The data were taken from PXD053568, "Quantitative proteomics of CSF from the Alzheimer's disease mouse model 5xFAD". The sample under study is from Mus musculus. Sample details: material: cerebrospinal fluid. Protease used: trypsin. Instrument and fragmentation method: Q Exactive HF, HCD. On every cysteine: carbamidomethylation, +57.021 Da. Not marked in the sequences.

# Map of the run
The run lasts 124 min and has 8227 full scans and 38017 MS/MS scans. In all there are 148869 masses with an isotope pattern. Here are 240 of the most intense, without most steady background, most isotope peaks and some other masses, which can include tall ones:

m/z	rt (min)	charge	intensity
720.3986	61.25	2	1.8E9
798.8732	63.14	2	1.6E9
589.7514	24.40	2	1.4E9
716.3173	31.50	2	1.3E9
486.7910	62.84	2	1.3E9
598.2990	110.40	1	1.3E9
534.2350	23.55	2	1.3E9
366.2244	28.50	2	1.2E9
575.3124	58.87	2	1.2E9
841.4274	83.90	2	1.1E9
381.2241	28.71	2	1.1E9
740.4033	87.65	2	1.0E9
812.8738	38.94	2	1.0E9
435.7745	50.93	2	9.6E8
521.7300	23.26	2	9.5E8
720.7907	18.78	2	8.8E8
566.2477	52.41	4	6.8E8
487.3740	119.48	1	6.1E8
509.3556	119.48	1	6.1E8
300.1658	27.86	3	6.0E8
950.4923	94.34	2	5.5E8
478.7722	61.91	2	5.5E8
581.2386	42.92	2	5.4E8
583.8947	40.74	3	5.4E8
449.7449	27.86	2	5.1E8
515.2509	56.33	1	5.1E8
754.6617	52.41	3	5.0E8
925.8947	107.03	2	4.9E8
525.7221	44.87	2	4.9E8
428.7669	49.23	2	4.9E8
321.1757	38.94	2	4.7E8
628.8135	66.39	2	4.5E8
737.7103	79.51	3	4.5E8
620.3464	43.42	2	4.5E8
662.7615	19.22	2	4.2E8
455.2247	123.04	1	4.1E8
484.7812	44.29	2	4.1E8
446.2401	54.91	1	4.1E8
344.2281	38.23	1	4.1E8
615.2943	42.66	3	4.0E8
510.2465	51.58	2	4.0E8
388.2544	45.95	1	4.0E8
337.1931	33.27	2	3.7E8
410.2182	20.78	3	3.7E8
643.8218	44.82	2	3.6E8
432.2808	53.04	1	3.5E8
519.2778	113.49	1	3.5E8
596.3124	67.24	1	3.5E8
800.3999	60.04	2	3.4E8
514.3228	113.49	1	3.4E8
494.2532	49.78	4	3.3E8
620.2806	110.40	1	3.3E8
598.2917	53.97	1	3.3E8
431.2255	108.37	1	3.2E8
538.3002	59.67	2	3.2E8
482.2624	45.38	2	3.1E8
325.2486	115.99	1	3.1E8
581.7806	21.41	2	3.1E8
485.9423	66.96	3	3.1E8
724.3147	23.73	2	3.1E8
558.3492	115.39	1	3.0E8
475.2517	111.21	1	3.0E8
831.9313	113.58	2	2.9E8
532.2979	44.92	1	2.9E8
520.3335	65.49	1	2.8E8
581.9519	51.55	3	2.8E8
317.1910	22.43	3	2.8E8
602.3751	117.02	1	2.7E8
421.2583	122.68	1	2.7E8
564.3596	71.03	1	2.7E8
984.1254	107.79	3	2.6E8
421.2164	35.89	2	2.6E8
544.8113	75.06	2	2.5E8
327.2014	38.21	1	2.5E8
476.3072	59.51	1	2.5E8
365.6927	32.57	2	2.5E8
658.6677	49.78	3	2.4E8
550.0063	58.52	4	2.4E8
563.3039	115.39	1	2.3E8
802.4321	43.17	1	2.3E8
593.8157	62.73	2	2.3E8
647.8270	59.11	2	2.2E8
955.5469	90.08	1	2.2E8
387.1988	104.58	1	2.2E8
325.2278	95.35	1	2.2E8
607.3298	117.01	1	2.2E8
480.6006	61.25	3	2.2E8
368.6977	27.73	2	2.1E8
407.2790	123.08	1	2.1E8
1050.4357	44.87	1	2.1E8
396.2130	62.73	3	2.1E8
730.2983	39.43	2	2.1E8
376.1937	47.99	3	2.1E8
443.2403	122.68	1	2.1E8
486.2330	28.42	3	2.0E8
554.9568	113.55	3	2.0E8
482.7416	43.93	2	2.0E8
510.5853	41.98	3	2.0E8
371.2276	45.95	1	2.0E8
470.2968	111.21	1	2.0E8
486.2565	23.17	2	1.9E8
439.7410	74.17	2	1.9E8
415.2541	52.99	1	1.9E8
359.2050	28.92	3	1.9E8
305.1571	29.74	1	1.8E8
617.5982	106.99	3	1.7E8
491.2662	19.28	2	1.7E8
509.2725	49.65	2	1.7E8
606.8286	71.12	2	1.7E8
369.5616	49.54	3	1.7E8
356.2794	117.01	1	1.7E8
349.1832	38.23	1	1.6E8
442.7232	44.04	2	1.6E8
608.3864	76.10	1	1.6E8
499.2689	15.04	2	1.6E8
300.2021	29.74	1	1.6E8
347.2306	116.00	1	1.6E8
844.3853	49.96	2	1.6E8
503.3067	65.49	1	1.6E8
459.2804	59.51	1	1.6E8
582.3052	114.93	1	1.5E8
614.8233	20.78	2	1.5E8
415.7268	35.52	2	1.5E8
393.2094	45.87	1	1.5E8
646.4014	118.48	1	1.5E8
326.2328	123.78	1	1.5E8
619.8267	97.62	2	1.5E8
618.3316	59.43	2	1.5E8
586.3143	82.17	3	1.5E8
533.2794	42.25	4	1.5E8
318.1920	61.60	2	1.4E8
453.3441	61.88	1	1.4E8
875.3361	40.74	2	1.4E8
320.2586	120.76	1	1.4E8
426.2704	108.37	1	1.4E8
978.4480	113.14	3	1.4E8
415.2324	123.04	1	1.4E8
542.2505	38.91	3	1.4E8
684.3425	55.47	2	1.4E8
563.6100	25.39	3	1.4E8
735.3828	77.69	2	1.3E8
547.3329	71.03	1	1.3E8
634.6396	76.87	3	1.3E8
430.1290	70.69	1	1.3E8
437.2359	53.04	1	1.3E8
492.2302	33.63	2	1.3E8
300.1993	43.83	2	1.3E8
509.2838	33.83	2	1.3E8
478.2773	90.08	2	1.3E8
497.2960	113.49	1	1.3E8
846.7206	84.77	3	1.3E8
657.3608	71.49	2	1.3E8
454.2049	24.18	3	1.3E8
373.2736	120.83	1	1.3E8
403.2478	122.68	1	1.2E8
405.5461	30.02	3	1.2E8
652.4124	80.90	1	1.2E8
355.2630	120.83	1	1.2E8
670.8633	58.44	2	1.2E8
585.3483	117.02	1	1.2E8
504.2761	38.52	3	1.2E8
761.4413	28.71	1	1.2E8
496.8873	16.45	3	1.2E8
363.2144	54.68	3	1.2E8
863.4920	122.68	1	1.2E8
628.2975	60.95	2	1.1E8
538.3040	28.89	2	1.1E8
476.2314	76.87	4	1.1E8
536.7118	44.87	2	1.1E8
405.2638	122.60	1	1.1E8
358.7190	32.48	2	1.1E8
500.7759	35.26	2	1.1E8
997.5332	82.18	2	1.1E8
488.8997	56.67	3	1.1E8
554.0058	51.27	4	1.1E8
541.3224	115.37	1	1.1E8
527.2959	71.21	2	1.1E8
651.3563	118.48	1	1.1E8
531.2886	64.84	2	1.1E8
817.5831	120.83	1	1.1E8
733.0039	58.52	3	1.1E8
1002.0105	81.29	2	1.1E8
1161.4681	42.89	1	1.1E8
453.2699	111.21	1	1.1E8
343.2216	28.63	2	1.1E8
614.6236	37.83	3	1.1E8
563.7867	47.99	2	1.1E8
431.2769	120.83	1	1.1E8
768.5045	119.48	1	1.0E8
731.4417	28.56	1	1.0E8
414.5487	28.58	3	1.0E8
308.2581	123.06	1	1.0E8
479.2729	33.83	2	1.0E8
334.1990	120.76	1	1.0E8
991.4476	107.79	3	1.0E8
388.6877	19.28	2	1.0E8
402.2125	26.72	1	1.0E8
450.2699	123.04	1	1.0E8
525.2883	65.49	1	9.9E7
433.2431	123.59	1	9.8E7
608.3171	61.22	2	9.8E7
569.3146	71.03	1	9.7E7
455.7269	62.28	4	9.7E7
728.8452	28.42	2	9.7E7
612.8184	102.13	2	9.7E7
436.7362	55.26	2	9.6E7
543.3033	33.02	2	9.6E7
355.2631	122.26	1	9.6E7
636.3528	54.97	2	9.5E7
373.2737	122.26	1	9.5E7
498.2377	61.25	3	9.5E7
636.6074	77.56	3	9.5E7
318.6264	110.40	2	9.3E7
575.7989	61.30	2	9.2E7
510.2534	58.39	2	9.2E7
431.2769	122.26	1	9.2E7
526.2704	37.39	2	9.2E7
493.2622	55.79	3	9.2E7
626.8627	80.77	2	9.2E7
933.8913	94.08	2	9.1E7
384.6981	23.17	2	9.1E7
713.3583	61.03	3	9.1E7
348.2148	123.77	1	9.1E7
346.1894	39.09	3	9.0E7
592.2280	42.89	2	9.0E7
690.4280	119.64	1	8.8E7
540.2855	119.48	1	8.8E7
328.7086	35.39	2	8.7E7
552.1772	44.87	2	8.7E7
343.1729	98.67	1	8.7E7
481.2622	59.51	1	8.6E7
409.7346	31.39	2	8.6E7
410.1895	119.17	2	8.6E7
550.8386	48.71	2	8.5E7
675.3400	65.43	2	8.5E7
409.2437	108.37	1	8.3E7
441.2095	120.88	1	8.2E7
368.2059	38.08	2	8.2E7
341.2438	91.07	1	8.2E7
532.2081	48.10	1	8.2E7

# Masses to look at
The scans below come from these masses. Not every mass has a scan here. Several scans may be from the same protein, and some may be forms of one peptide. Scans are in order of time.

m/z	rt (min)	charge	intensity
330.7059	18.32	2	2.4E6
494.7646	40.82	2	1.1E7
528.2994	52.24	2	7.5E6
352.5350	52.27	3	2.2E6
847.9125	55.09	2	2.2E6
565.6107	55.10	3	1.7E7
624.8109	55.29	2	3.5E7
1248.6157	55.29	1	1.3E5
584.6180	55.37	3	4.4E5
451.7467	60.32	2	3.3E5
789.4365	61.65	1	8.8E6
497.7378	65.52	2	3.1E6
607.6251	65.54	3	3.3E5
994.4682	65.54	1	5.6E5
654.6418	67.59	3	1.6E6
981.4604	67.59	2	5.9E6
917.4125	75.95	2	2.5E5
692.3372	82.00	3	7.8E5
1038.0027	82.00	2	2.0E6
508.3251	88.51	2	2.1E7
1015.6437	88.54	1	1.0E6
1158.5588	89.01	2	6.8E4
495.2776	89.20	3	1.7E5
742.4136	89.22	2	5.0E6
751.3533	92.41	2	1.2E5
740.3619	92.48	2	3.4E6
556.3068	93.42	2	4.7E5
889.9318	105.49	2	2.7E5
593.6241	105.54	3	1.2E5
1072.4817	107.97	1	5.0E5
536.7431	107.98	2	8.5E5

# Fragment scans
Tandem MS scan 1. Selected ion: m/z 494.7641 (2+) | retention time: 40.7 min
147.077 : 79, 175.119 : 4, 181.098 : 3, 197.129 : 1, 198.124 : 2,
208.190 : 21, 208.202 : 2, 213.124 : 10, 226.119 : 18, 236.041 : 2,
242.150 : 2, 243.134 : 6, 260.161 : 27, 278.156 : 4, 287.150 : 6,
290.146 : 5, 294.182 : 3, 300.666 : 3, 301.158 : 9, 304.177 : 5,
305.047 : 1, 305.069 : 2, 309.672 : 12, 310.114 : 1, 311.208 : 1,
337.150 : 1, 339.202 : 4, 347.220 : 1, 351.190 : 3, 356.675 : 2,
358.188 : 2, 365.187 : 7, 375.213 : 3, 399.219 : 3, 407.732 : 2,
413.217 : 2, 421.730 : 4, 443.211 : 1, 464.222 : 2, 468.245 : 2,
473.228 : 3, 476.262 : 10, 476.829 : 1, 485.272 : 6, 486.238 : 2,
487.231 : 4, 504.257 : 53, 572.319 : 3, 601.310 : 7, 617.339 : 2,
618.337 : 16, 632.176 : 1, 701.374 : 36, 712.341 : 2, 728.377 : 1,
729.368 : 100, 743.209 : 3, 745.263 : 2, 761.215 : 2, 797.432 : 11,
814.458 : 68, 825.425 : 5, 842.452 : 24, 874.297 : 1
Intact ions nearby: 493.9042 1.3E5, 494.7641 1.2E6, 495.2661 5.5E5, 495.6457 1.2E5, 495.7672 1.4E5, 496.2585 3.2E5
Peak assignments: 147.08 (y1+), 260.16 (y2+), 485.27 (y4+), 304.18 (b2+), 375.21 (b3+), 504.26 (b4+), 601.31 (b5+), 301.16 (b5++), 729.37 (b6+), 365.19 (b6++), 842.45 (b7+), 421.73 (b7++), 242.15 (y2-H2O+), 243.13 (y2-NH3+), 468.25 (y4-NH3+), 287.15 (b2-NH3+), 358.19 (b3-NH3+), 487.23 (b4-NH3+), 712.34 (b6-NH3+), 356.68 (b6-NH3++), 825.43 (b7-NH3+), 413.22 (b7-NH3++), 347.22 (a3+), 476.26 (a4+), 701.37 (a6+), 814.46 (a7+), 198.12 (int(PQ-CO)), 226.12 (int(PQ)), 339.20 (int(PQL))
Best hit: FRAEPQLQ
Confidence in the match: 0.99
Protein: Beta-hexosaminidase subunit beta (Hexb, P20060)

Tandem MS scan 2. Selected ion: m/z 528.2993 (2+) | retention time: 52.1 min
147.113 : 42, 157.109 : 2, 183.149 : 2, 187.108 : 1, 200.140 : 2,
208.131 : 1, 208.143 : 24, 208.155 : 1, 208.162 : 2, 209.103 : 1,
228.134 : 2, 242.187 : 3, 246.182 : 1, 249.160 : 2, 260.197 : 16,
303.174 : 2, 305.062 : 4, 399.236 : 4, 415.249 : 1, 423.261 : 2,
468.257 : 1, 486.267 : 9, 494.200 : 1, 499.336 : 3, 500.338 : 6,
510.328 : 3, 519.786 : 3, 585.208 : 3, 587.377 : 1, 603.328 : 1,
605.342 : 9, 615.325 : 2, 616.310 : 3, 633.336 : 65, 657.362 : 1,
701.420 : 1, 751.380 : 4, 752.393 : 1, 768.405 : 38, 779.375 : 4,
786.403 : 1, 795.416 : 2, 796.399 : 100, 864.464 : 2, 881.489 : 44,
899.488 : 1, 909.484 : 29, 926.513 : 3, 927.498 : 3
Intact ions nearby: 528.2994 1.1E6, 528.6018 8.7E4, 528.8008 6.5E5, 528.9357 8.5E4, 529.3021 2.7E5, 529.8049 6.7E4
Peak assignments: 147.11 (y1+), 260.20 (y2+), 423.26 (y3+), 657.36 (y5+), 786.40 (y6+), 899.49 (y7+), 399.24 (b3+), 486.27 (b4+), 633.34 (b5+), 796.40 (b6+), 909.48 (b7+), 242.19 (y2-H2O+), 468.26 (b4-H2O+), 615.33 (b5-H2O+), 616.31 (b5-NH3+), 779.38 (b6-NH3+), 605.34 (a5+), 768.41 (a6+), 881.49 (a7+), 519.79 (prec-NH3++)
Best hit: RLESFYIK
Confidence in the match: 0.99
Protein: Beta-hexosaminidase subunit beta (Hexb, P20060)

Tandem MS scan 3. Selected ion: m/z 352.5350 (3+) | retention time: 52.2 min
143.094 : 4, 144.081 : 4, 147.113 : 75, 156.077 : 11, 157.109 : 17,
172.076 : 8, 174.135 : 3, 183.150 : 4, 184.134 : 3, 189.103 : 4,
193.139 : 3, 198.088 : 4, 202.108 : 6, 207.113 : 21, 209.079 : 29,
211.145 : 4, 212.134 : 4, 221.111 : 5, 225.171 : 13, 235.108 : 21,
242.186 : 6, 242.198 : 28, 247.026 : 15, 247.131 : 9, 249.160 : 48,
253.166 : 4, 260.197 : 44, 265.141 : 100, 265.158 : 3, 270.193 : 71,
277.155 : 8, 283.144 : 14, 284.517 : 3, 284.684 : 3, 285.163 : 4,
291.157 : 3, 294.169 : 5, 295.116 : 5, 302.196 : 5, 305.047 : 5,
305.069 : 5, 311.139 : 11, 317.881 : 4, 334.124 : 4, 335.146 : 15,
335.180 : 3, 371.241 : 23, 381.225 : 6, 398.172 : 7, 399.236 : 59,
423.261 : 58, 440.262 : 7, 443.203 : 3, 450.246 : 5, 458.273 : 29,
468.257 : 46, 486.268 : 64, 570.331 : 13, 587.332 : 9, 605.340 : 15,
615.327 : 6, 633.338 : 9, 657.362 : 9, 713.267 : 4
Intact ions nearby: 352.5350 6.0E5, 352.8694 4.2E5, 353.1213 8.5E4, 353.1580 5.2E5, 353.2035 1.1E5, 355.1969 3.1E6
The same neutral mass as scan 2, in a different charge state and at about the same time. Shared peaks include scan 2's b3+, b4+, b5+, y1+, y2+, y3+ and y5+.
Peak assignments: 147.11 (y1+), 260.20 (y2+), 423.26 (y3+), 212.13 (y3++), 570.33 (y4+), 657.36 (y5+), 450.25 (y7++), 270.19 (b2+), 399.24 (b3+), 486.27 (b4+), 633.34 (b5+), 242.19 (y2-H2O+), 277.16 (y4-NH3++), 253.17 (b2-NH3+), 381.23 (b3-H2O+), 468.26 (b4-H2O+), 615.33 (b5-H2O+), 242.20 (a2+), 371.24 (a3+), 458.27 (a4+), 605.34 (a5+), 207.11 (int(SF-CO)), 235.11 (int(SF)), 283.14 (int(FY-CO)), 311.14 (int(FY)), 398.17 (int(SFY))
Best hit: RLESFYIK
Confidence in the match: 0.99
Protein: Beta-hexosaminidase subunit beta (Hexb, P20060)

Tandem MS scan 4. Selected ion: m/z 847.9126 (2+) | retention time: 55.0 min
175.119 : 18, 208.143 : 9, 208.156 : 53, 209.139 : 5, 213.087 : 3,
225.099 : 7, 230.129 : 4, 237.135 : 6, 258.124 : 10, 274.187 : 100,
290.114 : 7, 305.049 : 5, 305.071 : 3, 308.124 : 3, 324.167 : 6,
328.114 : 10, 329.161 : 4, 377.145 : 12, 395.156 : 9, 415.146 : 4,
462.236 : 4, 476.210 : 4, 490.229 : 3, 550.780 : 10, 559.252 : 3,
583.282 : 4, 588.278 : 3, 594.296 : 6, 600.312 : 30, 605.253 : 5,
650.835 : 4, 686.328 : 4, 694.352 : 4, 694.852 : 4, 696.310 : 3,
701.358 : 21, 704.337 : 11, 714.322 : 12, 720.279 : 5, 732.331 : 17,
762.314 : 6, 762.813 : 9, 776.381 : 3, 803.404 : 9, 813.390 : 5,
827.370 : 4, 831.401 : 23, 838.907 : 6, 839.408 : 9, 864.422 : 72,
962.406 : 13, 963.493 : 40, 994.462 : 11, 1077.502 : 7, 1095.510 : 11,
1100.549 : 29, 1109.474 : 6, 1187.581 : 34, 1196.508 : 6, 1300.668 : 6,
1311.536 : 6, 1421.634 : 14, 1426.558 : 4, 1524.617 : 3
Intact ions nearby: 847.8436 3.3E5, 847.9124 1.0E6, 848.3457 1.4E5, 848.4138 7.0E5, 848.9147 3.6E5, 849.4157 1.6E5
Peak assignments: 175.12 (y1+), 274.19 (y2+), 600.31 (y5+), 701.36 (y6+), 864.42 (y7+), 963.49 (y8+), 1100.55 (y9+), 550.78 (y9++), 1187.58 (y10+), 594.30 (y10++), 1300.67 (y11+), 650.84 (y11++), 694.35 (y12++), 308.12 (b3+), 395.16 (b4+), 732.33 (b7+), 831.40 (b8+), 994.46 (b9+), 1095.51 (b10+), 1421.63 (b13+), 583.28 (y5-NH3+), 290.11 (b3-H2O+), 377.15 (b4-H2O+), 490.23 (b5-H2O+), 714.32 (b7-H2O+), 813.39 (b8-H2O+), 1077.50 (b10-H2O+), 704.34 (a7+), 803.40 (a8+), 838.91 (prec-H2O++), 209.14 (int(HV-CO)), 225.10 (int(SH)), 237.14 (int(HV)), 324.17 (int(SHV)), 694.85 (y12++ isotope), 839.41 (prec-H2O++ isotope)
Best hit: GSYSLSHVYTPNDVR
Confidence in the match: 0.99
Protein: Beta-hexosaminidase subunit beta (Hexb, P20060)

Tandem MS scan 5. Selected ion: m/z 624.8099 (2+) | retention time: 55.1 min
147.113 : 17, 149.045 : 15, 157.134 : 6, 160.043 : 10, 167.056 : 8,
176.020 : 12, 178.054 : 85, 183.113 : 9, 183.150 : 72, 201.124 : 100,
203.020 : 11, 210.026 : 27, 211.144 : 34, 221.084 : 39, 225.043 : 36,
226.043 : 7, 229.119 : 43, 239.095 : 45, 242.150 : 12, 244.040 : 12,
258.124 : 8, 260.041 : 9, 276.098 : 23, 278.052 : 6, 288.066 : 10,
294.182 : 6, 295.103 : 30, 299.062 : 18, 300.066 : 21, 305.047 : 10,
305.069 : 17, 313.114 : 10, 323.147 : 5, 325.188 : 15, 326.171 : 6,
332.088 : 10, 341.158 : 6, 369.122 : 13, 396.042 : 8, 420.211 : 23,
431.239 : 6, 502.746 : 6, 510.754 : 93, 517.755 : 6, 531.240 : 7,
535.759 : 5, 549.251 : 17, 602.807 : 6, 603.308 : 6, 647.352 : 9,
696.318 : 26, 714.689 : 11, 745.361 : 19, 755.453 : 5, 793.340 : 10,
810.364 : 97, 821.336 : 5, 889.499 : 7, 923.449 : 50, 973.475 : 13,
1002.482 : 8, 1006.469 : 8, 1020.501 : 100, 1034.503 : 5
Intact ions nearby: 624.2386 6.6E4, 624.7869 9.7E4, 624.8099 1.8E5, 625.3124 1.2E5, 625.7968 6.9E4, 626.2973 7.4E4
Peak assignments: 147.11 (y1+), 420.21 (y4+), 549.25 (y5+), 696.32 (y6+), 810.36 (y7+), 923.45 (y8+), 1020.50 (y9+), 510.75 (y9++), 229.12 (b2+), 326.17 (b3+), 531.24 (y5-H2O+), 793.34 (y7-NH3+), 1002.48 (y9-H2O+), 201.12 (a2+), 183.15 (int(PL-CO)), 211.14 (int(PL)), 325.19 (int(PLN))
Best hit: VEPLNFEGSEK
Confidence in the match: 0.99
Protein: Beta-hexosaminidase subunit beta (Hexb, P20060)

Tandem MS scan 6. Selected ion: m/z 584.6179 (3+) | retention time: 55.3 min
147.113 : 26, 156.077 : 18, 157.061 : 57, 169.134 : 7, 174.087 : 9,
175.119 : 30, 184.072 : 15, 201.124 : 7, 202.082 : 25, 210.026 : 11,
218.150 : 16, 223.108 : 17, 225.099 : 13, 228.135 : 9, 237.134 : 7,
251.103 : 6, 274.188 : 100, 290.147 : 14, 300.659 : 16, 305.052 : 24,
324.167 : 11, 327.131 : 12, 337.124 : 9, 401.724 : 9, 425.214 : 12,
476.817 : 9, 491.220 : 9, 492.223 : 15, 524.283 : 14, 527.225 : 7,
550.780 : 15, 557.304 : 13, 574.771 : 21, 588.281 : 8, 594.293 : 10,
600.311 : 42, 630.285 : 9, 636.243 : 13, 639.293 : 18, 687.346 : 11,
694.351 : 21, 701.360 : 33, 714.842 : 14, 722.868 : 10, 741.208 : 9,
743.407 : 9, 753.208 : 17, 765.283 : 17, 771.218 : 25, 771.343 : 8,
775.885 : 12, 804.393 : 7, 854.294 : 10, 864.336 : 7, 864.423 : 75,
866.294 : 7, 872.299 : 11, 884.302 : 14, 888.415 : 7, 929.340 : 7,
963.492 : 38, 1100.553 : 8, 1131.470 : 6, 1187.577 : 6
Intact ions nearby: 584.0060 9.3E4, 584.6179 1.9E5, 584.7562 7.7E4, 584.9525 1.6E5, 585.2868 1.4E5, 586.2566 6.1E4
Peak assignments: nothing assigned
Best hit: not identified

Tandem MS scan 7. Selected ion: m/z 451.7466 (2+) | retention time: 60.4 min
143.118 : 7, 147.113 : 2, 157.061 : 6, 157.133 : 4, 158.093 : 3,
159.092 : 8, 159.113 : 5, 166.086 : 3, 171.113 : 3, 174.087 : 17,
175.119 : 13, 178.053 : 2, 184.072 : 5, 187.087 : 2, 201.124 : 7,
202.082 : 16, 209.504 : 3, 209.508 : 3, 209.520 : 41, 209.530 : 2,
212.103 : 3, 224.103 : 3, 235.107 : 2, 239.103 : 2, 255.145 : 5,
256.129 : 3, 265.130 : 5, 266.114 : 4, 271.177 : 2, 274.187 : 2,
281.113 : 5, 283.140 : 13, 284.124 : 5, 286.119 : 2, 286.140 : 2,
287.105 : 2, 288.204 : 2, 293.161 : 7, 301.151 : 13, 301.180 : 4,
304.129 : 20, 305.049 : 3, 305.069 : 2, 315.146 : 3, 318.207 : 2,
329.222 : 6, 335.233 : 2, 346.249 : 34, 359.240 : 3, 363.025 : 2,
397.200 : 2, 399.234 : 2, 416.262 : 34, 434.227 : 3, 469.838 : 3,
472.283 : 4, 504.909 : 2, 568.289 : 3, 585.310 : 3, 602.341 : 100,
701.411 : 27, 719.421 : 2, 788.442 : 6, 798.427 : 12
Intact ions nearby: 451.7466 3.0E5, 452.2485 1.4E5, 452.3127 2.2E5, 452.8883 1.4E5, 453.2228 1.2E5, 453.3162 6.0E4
Peak assignments: 175.12 (y1+), 288.20 (y2+), 359.24 (y3+), 416.26 (y4+), 602.34 (y5+), 701.41 (y6+), 788.44 (y7+), 202.08 (b2+), 301.15 (b3+), 158.09 (y1-NH3+), 271.18 (y2-NH3+), 399.23 (y4-NH3+), 585.31 (y5-NH3+), 293.16 (y5-NH3++), 184.07 (b2-H2O+), 283.14 (b3-H2O+), 284.12 (b3-NH3+), 174.09 (a2+), 315.15 (int(WGA)), 159.09 (W immonium)
Best hit: NSVWGALR
Confidence in the match: 0.99
Protein: Beta-hexosaminidase subunit beta (Hexb, P20060)

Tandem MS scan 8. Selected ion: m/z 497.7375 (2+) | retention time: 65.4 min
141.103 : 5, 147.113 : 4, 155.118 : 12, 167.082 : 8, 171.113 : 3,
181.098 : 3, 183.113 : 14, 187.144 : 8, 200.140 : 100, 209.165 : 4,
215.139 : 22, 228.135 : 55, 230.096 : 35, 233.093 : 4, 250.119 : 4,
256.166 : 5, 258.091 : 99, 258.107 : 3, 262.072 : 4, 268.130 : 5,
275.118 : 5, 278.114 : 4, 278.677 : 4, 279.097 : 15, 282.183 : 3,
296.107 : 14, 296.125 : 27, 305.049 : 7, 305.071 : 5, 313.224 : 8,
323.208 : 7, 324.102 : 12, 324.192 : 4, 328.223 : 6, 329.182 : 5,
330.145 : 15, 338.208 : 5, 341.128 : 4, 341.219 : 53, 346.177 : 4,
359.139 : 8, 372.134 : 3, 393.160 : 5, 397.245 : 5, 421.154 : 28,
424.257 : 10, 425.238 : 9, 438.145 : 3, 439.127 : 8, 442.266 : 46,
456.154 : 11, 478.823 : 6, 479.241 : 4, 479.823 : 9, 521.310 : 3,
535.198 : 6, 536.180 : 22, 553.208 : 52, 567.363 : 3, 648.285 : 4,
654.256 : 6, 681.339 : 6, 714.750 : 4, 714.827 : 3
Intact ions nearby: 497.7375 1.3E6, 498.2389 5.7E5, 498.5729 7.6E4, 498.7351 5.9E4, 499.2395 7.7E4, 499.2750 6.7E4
Peak assignments: 296.13 (y2+), 456.15 (y3+), 553.21 (y4+), 654.26 (y5+), 228.14 (b2+), 341.22 (b3+), 442.27 (b4+), 278.11 (y2-H2O+), 279.10 (y2-NH3+), 438.15 (y3-H2O+), 439.13 (y3-NH3+), 535.20 (y4-H2O+), 536.18 (y4-NH3+), 323.21 (b3-H2O+), 324.19 (b3-NH3+), 424.26 (b4-H2O+), 425.24 (b4-NH3+), 521.31 (b5-H2O+), 681.34 (b6-H2O+), 200.14 (a2+), 313.22 (a3+), 187.14 (int(LT-CO)), 215.14 (int(LT)), 230.10 (int(PC-CO)), 258.09 (int(PC)), 296.11 (int(CY-CO)), 324.10 (int(CY)), 328.22 (int(LLT)), 341.13 (int(TPC-H2O)), 359.14 (int(TPC)), 421.15 (int(PCY))
Best hit: NLLTPCYN
Confidence in the match: 0.99
Protein: Beta-hexosaminidase subunit beta (Hexb, P20060)

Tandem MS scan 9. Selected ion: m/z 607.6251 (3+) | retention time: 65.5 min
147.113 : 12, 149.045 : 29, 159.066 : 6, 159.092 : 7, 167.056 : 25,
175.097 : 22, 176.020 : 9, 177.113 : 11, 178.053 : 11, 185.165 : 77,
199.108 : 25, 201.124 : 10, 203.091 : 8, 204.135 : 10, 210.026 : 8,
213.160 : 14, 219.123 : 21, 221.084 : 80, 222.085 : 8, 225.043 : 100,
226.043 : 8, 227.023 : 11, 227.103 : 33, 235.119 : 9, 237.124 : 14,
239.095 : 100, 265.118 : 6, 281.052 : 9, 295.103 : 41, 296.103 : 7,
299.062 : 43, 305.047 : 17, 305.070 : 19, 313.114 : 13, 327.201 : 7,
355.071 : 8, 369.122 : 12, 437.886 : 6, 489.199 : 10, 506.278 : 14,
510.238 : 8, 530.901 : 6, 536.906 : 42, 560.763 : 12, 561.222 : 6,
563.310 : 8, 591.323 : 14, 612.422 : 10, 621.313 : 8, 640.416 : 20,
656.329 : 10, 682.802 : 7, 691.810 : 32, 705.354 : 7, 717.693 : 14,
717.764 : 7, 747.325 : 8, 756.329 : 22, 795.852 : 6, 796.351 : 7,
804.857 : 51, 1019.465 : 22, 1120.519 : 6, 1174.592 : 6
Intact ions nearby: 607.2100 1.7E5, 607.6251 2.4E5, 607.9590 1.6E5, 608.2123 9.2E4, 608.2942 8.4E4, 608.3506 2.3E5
Peak assignments: nothing assigned
Best hit: no reliable match

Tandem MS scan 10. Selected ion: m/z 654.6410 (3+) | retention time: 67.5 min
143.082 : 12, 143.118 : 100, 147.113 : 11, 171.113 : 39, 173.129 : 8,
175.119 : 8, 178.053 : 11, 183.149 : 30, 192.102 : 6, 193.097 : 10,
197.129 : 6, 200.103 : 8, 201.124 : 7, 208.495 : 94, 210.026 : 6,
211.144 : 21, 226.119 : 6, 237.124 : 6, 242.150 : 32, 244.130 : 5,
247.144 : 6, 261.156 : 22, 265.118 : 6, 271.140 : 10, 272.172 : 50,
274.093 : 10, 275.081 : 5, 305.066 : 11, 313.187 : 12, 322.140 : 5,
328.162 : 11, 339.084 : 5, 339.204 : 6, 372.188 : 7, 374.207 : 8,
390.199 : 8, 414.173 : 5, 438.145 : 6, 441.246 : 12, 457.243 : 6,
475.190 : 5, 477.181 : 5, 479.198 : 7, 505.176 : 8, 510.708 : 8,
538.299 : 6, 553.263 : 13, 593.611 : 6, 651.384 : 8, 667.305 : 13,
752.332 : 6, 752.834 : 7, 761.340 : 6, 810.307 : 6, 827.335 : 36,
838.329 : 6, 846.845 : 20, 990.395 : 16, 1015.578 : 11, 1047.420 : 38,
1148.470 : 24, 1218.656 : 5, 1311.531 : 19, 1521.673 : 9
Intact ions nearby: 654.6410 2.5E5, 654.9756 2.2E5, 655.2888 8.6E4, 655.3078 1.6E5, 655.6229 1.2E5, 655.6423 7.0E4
Peak assignments: 147.11 (y1+), 261.16 (y2+), 390.20 (y3+), 553.26 (y4+), 667.31 (y5+), 827.34 (y6+), 414.17 (y6++), 990.40 (y7+), 1047.42 (y8+), 1148.47 (y9+), 1311.53 (y10+), 1521.67 (y12+), 761.34 (y12++), 171.11 (b2+), 242.15 (b3+), 313.19 (b4+), 441.25 (b5+), 538.30 (b6+), 651.38 (b7+), 244.13 (y2-NH3+), 372.19 (y3-H2O+), 810.31 (y6-NH3+), 752.33 (y12-H2O++), 143.12 (a2+), 143.08 (int(AA)), 183.15 (int(PL-CO)), 200.10 (int(AQ)), 211.14 (int(PL)), 226.12 (int(QP)), 237.12 (int(YT-CO)), 265.12 (int(YT)), 271.14 (int(AAQ)), 275.08 (int(CN)), 322.14 (int(YTG)), 339.20 (int(QPL)), 374.21 (int(PLY)), 438.15 (int(YCN)), 752.83 (y12-H2O++ isotope)
Best hit: GIAAQPLYTGYCNYENK
Confidence in the match: 0.99
Protein: Beta-hexosaminidase subunit beta (Hexb, P20060)

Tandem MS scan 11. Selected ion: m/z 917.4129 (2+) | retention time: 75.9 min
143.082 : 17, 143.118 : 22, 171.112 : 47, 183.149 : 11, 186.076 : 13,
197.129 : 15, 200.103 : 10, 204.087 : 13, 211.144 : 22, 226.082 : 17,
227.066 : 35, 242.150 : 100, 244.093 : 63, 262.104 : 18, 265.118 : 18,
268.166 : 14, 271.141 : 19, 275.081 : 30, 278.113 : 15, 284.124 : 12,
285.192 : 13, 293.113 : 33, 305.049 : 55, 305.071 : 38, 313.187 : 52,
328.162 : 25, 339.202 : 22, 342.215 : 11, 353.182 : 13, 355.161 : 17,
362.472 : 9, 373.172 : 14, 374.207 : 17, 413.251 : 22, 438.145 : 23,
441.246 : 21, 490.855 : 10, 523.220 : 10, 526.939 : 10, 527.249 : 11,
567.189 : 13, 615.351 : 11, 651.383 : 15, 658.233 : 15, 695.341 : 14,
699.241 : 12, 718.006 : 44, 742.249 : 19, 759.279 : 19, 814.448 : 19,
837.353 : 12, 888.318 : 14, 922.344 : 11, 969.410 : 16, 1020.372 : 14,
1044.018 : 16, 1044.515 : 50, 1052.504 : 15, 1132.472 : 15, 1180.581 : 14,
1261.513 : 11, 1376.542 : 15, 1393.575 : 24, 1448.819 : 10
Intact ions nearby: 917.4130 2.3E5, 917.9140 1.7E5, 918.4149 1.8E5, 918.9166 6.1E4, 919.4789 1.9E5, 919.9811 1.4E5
Compared with scan 10, this peptide measures about 128.09 Da lighter. Shared peaks include scan 10's b2+, b3+, b4+, b5+ and b7+. Moved by the same mass: scan 10's y3+ to 262.10 (y2+ here), y6+ to 699.24 (y5+ here), y9+ to 1020.37 (y8+ here), y12+ to 1393.58 (y11+ here).
Peak assignments: 262.10 (y2+), 699.24 (y5+), 1020.37 (y8+), 1393.58 (y11+), 171.11 (b2+), 242.15 (b3+), 313.19 (b4+), 441.25 (b5+), 651.38 (b7+), 814.45 (b8+), 244.09 (y2-H2O+), 1376.54 (y11-NH3+), 143.12 (a2+), 285.19 (a4+), 413.25 (a5+), 271.14 (int(AAQ)), 339.20 (int(QPL)), 374.21 (int(PLY)), 438.15 (int(YCN)), 567.19 (int(CNYE)), 695.34 (int(PLYTGY))
Best hit: GIAAQPLYTGYCNYEN
Confidence in the match: 0.99
Protein: Beta-hexosaminidase subunit beta (Hexb, P20060)

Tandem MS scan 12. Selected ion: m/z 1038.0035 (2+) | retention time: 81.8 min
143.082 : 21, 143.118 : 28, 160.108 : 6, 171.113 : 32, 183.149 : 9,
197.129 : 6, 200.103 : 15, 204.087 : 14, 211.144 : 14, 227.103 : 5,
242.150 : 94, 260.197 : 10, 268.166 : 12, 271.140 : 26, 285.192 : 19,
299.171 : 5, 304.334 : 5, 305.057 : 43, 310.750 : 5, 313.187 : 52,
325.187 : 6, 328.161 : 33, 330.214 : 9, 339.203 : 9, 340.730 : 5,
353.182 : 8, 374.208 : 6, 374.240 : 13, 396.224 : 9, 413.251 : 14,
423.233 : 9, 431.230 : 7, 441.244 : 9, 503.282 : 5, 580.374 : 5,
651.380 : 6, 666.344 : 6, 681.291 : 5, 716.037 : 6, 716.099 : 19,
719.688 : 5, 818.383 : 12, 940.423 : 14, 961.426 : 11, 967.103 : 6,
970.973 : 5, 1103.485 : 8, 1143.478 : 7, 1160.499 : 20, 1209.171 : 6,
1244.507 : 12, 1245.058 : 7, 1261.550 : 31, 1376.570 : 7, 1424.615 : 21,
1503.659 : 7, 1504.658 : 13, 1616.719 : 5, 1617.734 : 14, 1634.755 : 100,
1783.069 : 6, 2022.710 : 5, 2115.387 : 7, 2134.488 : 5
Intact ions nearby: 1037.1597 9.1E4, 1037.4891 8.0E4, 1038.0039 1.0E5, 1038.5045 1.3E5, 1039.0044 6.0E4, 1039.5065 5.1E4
Relative to scan 10, this peptide measures about 113.09 Da heavier. Recurring here: that scan's b2+, b3+, b4+, b5+ and b7+. Shifted by that mass: that scan's y1+ to 260.20 (y2+ here), y2+ to 374.24 (y3+ here), y3+ to 503.28 (y4+ here), y4+ to 666.34 (y5+ here), y6+ to 940.42 (y7+ here).
Peak assignments: 260.20 (y2+), 374.24 (y3+), 503.28 (y4+), 666.34 (y5+), 940.42 (y7+), 1103.49 (y8+), 1160.50 (y9+), 1261.55 (y10+), 1424.62 (y11+), 1634.76 (y13+), 171.11 (b2+), 242.15 (b3+), 313.19 (b4+), 441.24 (b5+), 651.38 (b7+), 1143.48 (y9-NH3+), 1617.73 (y13-NH3+), 423.23 (b5-H2O+), 143.12 (a2+), 285.19 (a4+), 413.25 (a5+), 143.08 (int(AA)), 183.15 (int(PL-CO)), 200.10 (int(AQ)), 211.14 (int(PL)), 271.14 (int(AAQ)), 339.20 (int(QPL)), 374.21 (int(PLY))
Best hit: GIAAQPLYTGYCNYENKI
Confidence in the match: 0.99
Protein: Beta-hexosaminidase subunit beta (Hexb, P20060)

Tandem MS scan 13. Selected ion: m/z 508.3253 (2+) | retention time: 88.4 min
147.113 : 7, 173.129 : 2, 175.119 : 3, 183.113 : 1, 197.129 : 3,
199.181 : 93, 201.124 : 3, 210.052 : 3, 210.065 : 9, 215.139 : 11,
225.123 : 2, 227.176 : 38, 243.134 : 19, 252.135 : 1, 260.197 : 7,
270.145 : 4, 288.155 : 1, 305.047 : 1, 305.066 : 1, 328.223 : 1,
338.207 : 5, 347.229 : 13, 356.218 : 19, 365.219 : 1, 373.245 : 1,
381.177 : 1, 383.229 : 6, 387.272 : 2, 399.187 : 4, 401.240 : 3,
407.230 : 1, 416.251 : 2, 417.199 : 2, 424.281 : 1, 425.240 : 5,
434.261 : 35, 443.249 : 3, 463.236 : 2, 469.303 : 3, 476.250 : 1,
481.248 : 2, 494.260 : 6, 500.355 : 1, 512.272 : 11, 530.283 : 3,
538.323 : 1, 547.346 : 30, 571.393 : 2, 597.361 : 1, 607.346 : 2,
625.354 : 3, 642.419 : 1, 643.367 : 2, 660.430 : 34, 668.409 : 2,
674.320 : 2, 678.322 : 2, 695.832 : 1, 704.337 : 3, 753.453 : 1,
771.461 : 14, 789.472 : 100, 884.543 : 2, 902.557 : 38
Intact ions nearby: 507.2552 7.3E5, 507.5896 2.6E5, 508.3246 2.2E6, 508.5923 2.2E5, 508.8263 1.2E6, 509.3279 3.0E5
Peak assignments: 147.11 (y1+), 260.20 (y2+), 347.23 (y3+), 434.26 (y4+), 547.35 (y5+), 660.43 (y6+), 789.47 (y7+), 902.56 (y8+), 227.18 (b2+), 356.22 (b3+), 469.30 (b4+), 416.25 (y4-H2O+), 642.42 (y6-H2O+), 771.46 (y7-H2O+), 884.54 (y8-H2O+), 338.21 (b3-H2O+), 199.18 (a2+), 328.22 (a3+), 173.13 (int(IS-CO)), 183.11 (int(IS-H2O)), 201.12 (int(IS)), 215.14 (int(LE-CO)), 225.12 (int(LE-H2O)), 243.13 (int(LE)), 270.15 (int(ISS-H2O)), 288.16 (int(ISS)), 401.24 (int(IISS)), 443.25 (int(EIIS))
Best hit: ILEIISSLK
Confidence in the match: 0.99
Protein: Beta-hexosaminidase subunit beta (Hexb, P20060)

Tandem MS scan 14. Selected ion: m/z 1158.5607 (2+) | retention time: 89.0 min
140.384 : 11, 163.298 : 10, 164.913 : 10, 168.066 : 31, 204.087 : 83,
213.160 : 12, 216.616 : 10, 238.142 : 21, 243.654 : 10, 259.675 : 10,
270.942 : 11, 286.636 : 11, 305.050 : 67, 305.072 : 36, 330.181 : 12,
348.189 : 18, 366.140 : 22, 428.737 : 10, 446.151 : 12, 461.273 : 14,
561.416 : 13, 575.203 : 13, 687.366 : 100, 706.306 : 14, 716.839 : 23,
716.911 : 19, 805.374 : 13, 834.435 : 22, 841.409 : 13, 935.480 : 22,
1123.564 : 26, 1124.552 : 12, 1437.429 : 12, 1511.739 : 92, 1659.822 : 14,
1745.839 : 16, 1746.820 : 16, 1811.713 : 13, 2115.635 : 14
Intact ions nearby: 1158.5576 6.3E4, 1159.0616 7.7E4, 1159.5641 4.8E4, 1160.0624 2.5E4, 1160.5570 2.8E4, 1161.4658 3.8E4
Peak assignments: 348.19 (y3+), 461.27 (y4+), 687.37 (y6+), 834.44 (y7+), 935.48 (y8+), 1123.56 (y10+), 1511.74 (y13+), 1745.84 (y15+), 213.16 (b2+), 805.37 (b7+), 330.18 (y3-H2O+), 446.15 (int(DDQS))
Best hit: IVDDQSFPYQSTTFPELSNK
Confidence in the match: 0.90
Protein: Beta-hexosaminidase subunit beta (Hexb, P20060)

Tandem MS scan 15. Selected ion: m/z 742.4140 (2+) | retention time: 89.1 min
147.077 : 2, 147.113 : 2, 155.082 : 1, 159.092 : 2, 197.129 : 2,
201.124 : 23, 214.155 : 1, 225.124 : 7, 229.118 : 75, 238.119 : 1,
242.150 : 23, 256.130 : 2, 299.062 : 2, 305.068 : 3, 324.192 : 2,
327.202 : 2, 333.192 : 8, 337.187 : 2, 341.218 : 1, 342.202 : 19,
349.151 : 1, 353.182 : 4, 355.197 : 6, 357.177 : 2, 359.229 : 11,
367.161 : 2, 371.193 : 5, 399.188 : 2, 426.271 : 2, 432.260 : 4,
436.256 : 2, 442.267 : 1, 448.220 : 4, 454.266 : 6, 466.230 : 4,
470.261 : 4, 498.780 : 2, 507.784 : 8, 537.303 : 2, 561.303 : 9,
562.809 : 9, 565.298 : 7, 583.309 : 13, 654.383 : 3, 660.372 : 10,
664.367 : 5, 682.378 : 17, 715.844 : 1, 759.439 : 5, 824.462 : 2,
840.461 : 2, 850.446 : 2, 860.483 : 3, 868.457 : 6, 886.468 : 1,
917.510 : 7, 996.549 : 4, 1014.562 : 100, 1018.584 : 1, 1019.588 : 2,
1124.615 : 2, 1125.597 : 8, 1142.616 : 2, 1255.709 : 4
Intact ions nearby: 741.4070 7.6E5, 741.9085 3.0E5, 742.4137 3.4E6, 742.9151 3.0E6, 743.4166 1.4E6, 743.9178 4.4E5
Peak assignments: 147.11 (y1+), 333.19 (y2+), 432.26 (y3+), 561.30 (y4+), 660.37 (y5+), 759.44 (y6+), 860.48 (y7+), 917.51 (y8+), 1014.56 (y9+), 507.78 (y9++), 1142.62 (y10+), 1255.71 (y11+), 229.12 (b2+), 342.20 (b3+), 470.26 (b4+), 996.55 (y9-H2O+), 498.78 (y9-H2O++), 1124.62 (y10-H2O+), 1125.60 (y10-NH3+), 562.81 (y10-H2O++), 324.19 (b3-H2O+), 201.12 (a2+), 442.27 (a4+), 155.08 (int(PG)), 214.16 (int(LQ-CO)), 238.12 (int(PGT-H2O)), 242.15 (int(LQ)), 256.13 (int(PGT)), 353.18 (int(ELQ-H2O)), 355.20 (int(PGTV)), 371.19 (int(ELQ)), 454.27 (int(PGTVV)), 583.31 (int(PGTVVE)), 159.09 (W immonium)
Best hit: VELQPGTVVEVWK
Confidence in the match: 0.99
Protein: Beta-hexosaminidase subunit beta (Hexb, P20060)

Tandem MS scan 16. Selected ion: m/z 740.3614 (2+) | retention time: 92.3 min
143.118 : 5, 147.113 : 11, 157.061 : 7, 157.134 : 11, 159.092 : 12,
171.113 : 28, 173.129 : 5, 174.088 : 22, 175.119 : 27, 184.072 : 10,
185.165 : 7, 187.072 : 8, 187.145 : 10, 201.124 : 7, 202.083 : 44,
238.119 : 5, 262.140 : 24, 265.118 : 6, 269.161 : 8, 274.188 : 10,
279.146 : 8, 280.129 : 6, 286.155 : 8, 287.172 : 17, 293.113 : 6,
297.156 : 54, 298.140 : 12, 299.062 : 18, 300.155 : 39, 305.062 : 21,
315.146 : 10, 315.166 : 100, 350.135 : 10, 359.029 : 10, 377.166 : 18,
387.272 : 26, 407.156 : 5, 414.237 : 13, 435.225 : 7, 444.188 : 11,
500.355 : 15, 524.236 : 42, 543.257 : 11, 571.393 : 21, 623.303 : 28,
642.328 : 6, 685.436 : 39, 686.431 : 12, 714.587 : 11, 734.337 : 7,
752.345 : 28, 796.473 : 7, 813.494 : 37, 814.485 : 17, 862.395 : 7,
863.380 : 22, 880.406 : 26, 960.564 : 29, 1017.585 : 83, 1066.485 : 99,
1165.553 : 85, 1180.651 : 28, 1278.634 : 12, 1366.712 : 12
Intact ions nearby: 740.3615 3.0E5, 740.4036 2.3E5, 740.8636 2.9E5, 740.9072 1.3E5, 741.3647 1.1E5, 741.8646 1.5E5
Peak assignments: 147.11 (y1+), 262.14 (y2+), 377.17 (y3+), 524.24 (y4+), 623.30 (y5+), 752.35 (y6+), 880.41 (y7+), 1066.49 (y8+), 1165.55 (y9+), 1278.63 (y10+), 202.08 (b2+), 315.17 (b3+), 414.24 (b4+), 734.34 (y6-H2O+), 862.40 (y7-H2O+), 863.38 (y7-NH3+), 184.07 (b2-H2O+), 297.16 (b3-H2O+), 298.14 (b3-NH3+), 174.09 (a2+), 287.17 (a3+), 173.13 (int(SI-CO)), 201.12 (int(SI)), 286.16 (int(VW)), 315.15 (int(WQ)), 444.19 (int(WQE)), 543.26 (int(VWQE)), 159.09 (W immonium)
Best hit: NSIVWQEVFDDK
Confidence in the match: 0.99
Protein: Beta-hexosaminidase subunit beta (Hexb, P20060)
Likely also present: LGEYGFQNAILVR, charge 2, m/z 740.40; its peaks: 171.11 (b2+), 175.12 (y1+), 274.19 (y2+), 300.16 (b3+), 387.27 (y3+), 500.36 (y4+), 571.39 (y5+), 685.44 (y6+), 813.49 (y7+), 960.56 (y8+), 1017.59 (y9+), 1180.65 (y10+), 1366.71 (y12+)

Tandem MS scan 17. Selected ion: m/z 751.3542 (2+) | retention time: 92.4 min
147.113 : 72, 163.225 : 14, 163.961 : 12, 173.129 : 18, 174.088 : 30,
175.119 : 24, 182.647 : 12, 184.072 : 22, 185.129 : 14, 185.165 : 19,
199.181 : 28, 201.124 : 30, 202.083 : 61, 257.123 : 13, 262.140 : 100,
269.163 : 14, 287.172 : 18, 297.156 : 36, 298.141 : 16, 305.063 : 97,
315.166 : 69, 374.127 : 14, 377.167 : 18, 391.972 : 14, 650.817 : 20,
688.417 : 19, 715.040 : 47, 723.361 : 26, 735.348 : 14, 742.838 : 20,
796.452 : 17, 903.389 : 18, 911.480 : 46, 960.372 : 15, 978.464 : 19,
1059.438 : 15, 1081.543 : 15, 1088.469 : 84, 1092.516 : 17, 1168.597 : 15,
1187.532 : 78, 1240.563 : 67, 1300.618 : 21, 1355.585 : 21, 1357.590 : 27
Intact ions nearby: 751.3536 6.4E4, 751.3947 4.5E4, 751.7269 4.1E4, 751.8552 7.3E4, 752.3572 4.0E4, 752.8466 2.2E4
Against scan 16, this peptide measures about 21.99 Da heavier. Shared peaks include scan 16's b2+, b3+, y1+, y2+ and y3+. Moved by the same mass: scan 16's y8+ to 1088.47, y9+ to 1187.53, y10+ to 1300.62.
Peak assignments: 147.11 (y1+), 262.14 (y2+), 377.17 (y3+), 1088.47 (y8+), 1187.53 (y9+), 1300.62 (y10+), 650.82 (y10++), 202.08 (b2+), 315.17 (b3+), 978.46 (b8+), 1240.56 (b10+), 1355.59 (b11+), 184.07 (b2-H2O+), 297.16 (b3-H2O+), 298.14 (b3-NH3+), 174.09 (a2+), 287.17 (a3+), 742.84 (prec-NH3++), 173.13 (int(SI-CO)), 201.12 (int(SI))
Best hit: NSIVWQEVFDDK and a sodium ion in place of a proton (+21.982 Da), position not fixed by the fragments
Confidence in the match: 0.90
Protein: Beta-hexosaminidase subunit beta (Hexb, P20060)

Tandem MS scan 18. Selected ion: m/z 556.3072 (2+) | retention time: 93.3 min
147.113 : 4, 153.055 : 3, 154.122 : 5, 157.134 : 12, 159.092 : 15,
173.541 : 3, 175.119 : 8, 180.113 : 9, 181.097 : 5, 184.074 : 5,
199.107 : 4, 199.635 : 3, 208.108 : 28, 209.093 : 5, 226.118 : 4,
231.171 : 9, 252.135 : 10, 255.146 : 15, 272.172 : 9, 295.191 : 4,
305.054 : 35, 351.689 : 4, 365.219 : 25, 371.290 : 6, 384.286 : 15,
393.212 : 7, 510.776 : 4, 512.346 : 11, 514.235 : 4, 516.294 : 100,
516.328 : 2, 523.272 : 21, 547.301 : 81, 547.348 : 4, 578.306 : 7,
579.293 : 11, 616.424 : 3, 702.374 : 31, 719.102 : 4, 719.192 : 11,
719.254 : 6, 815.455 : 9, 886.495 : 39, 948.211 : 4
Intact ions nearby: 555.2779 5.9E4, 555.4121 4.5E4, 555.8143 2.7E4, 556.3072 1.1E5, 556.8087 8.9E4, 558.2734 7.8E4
Peak assignments: 175.12 (y1+), 272.17 (y2+), 516.29 (y4+), 702.37 (y5+), 351.69 (y5++), 815.46 (y6+), 886.50 (y7+), 226.12 (b2+), 255.15 (y2-NH3+), 208.11 (b2-H2O+), 209.09 (b2-NH3+), 393.21 (b4-NH3+), 578.31 (b5-H2O+), 579.29 (b5-NH3+), 547.30 (prec-H2O++), 159.09 (W immonium)
Best hit: QPALWPFPR
Confidence in the match: 0.99
Protein: Beta-hexosaminidase subunit beta (Hexb, P20060)

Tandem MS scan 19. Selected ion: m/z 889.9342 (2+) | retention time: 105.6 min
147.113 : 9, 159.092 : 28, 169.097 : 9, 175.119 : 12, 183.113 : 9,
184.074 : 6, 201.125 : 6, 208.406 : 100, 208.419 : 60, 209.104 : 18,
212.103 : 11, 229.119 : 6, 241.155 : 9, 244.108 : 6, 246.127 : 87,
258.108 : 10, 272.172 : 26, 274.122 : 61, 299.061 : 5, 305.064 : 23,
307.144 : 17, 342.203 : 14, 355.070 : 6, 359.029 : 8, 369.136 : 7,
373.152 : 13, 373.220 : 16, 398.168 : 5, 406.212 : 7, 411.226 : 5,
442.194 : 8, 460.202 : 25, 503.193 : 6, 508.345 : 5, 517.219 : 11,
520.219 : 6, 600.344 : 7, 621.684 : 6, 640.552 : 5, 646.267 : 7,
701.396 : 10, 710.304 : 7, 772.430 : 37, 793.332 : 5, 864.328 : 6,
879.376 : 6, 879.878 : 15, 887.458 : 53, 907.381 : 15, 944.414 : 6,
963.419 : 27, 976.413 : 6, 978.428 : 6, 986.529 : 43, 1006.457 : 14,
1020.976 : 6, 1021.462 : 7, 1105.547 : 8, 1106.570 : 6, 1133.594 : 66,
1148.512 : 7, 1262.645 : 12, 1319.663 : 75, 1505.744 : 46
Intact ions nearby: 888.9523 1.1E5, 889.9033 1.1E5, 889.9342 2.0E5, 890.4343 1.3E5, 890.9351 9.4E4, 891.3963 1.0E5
Peak assignments: 175.12 (y1+), 272.17 (y2+), 373.22 (y3+), 600.34 (y5+), 701.40 (y6+), 772.43 (y7+), 887.46 (y8+), 986.53 (y9+), 1133.59 (y10+), 1262.65 (y11+), 1319.66 (y12+), 1505.74 (y13+), 274.12 (b2+), 460.20 (b3+), 517.22 (b4+), 646.27 (b5+), 793.33 (b6+), 442.19 (b3-H2O+), 246.13 (a2+), 244.11 (int(WG)), 373.15 (int(WGE)), 520.22 (int(WGEF)), 159.09 (W immonium)
Best hit: CLWGEFVDATNLTPR
Confidence in the match: 0.99
Protein: Beta-hexosaminidase subunit beta (Hexb, P20060)

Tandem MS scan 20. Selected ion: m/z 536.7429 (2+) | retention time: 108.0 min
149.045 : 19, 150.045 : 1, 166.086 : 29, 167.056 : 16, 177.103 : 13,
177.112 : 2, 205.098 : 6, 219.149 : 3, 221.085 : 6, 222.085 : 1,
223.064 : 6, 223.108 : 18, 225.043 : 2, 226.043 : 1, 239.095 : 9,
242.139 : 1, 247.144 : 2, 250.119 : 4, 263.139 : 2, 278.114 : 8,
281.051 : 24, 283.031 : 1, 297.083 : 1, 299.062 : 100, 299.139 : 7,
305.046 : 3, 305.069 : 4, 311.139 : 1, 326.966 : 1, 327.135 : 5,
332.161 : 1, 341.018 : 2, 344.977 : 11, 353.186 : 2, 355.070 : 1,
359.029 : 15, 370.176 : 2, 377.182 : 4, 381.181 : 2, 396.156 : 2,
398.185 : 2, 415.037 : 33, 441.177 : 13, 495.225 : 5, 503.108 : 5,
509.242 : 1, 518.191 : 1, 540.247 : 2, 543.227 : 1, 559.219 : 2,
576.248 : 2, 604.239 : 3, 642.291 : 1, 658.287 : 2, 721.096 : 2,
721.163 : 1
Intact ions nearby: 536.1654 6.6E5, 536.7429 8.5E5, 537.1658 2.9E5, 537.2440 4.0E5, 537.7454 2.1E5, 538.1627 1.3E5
Peak assignments: 166.09 (y1+), 223.11 (y2+), 370.18 (y3+), 327.14 (b2+), 441.18 (b3+), 604.24 (b4+), 205.10 (y2-H2O+), 299.14 (a2+), 576.25 (a4+)
Best hit: YYNYVFGF
Confidence in the match: 0.99
Protein: Beta-hexosaminidase subunit beta (Hexb, P20060)

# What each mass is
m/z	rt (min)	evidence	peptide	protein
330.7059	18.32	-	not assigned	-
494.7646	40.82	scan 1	FRAEPQLQ	Hexb
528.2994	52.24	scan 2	RLESFYIK	Hexb
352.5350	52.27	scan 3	RLESFYIK	Hexb
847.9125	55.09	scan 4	GSYSLSHVYTPNDVR	Hexb
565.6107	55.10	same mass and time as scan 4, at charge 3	GSYSLSHVYTPNDVR	Hexb
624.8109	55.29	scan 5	VEPLNFEGSEK	Hexb
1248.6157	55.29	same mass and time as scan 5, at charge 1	VEPLNFEGSEK	Hexb
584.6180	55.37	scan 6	not assigned	-
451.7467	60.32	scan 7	NSVWGALR	Hexb
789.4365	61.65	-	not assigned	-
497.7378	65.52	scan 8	NLLTPCYN	Hexb
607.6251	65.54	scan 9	not assigned	-
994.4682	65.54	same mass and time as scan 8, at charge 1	NLLTPCYN	Hexb
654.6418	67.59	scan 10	GIAAQPLYTGYCNYENK	Hexb
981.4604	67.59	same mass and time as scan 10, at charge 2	GIAAQPLYTGYCNYENK	Hexb
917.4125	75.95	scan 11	GIAAQPLYTGYCNYEN	Hexb
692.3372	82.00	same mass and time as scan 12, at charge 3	GIAAQPLYTGYCNYENKI	Hexb
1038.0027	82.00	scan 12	GIAAQPLYTGYCNYENKI	Hexb
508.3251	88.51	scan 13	ILEIISSLK	Hexb
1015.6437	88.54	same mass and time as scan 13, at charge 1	ILEIISSLK	Hexb
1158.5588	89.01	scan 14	IVDDQSFPYQSTTFPELSNK	Hexb
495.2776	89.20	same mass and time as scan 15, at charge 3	VELQPGTVVEVWK	Hexb
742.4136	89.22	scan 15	VELQPGTVVEVWK	Hexb
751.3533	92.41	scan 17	NSIVWQEVFDDK and a sodium ion in place of a proton (+21.982 Da), position not fixed by the fragments	Hexb
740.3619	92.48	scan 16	NSIVWQEVFDDK	Hexb
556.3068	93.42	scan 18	QPALWPFPR	Hexb
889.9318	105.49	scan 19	CLWGEFVDATNLTPR	Hexb
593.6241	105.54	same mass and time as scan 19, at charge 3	CLWGEFVDATNLTPR	Hexb
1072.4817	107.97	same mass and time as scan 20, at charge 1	YYNYVFGF	Hexb
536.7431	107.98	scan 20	YYNYVFGF	Hexb

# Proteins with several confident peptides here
- Scans 1, 2, 3, 4, 5, 7, 8, 10, 11, 12, 13, 14, 15, 16, 17, 18, 19 and 20: 16 peptides of Beta-hexosaminidase subunit beta (Hexb, P20060). These scans cover residues 32-40, 80-87, 97-104, 142-149, 217-251, 283-290, 361-368, 370-378, 380-404, 445-455, 466-480 and 519-536 of its 536 residues.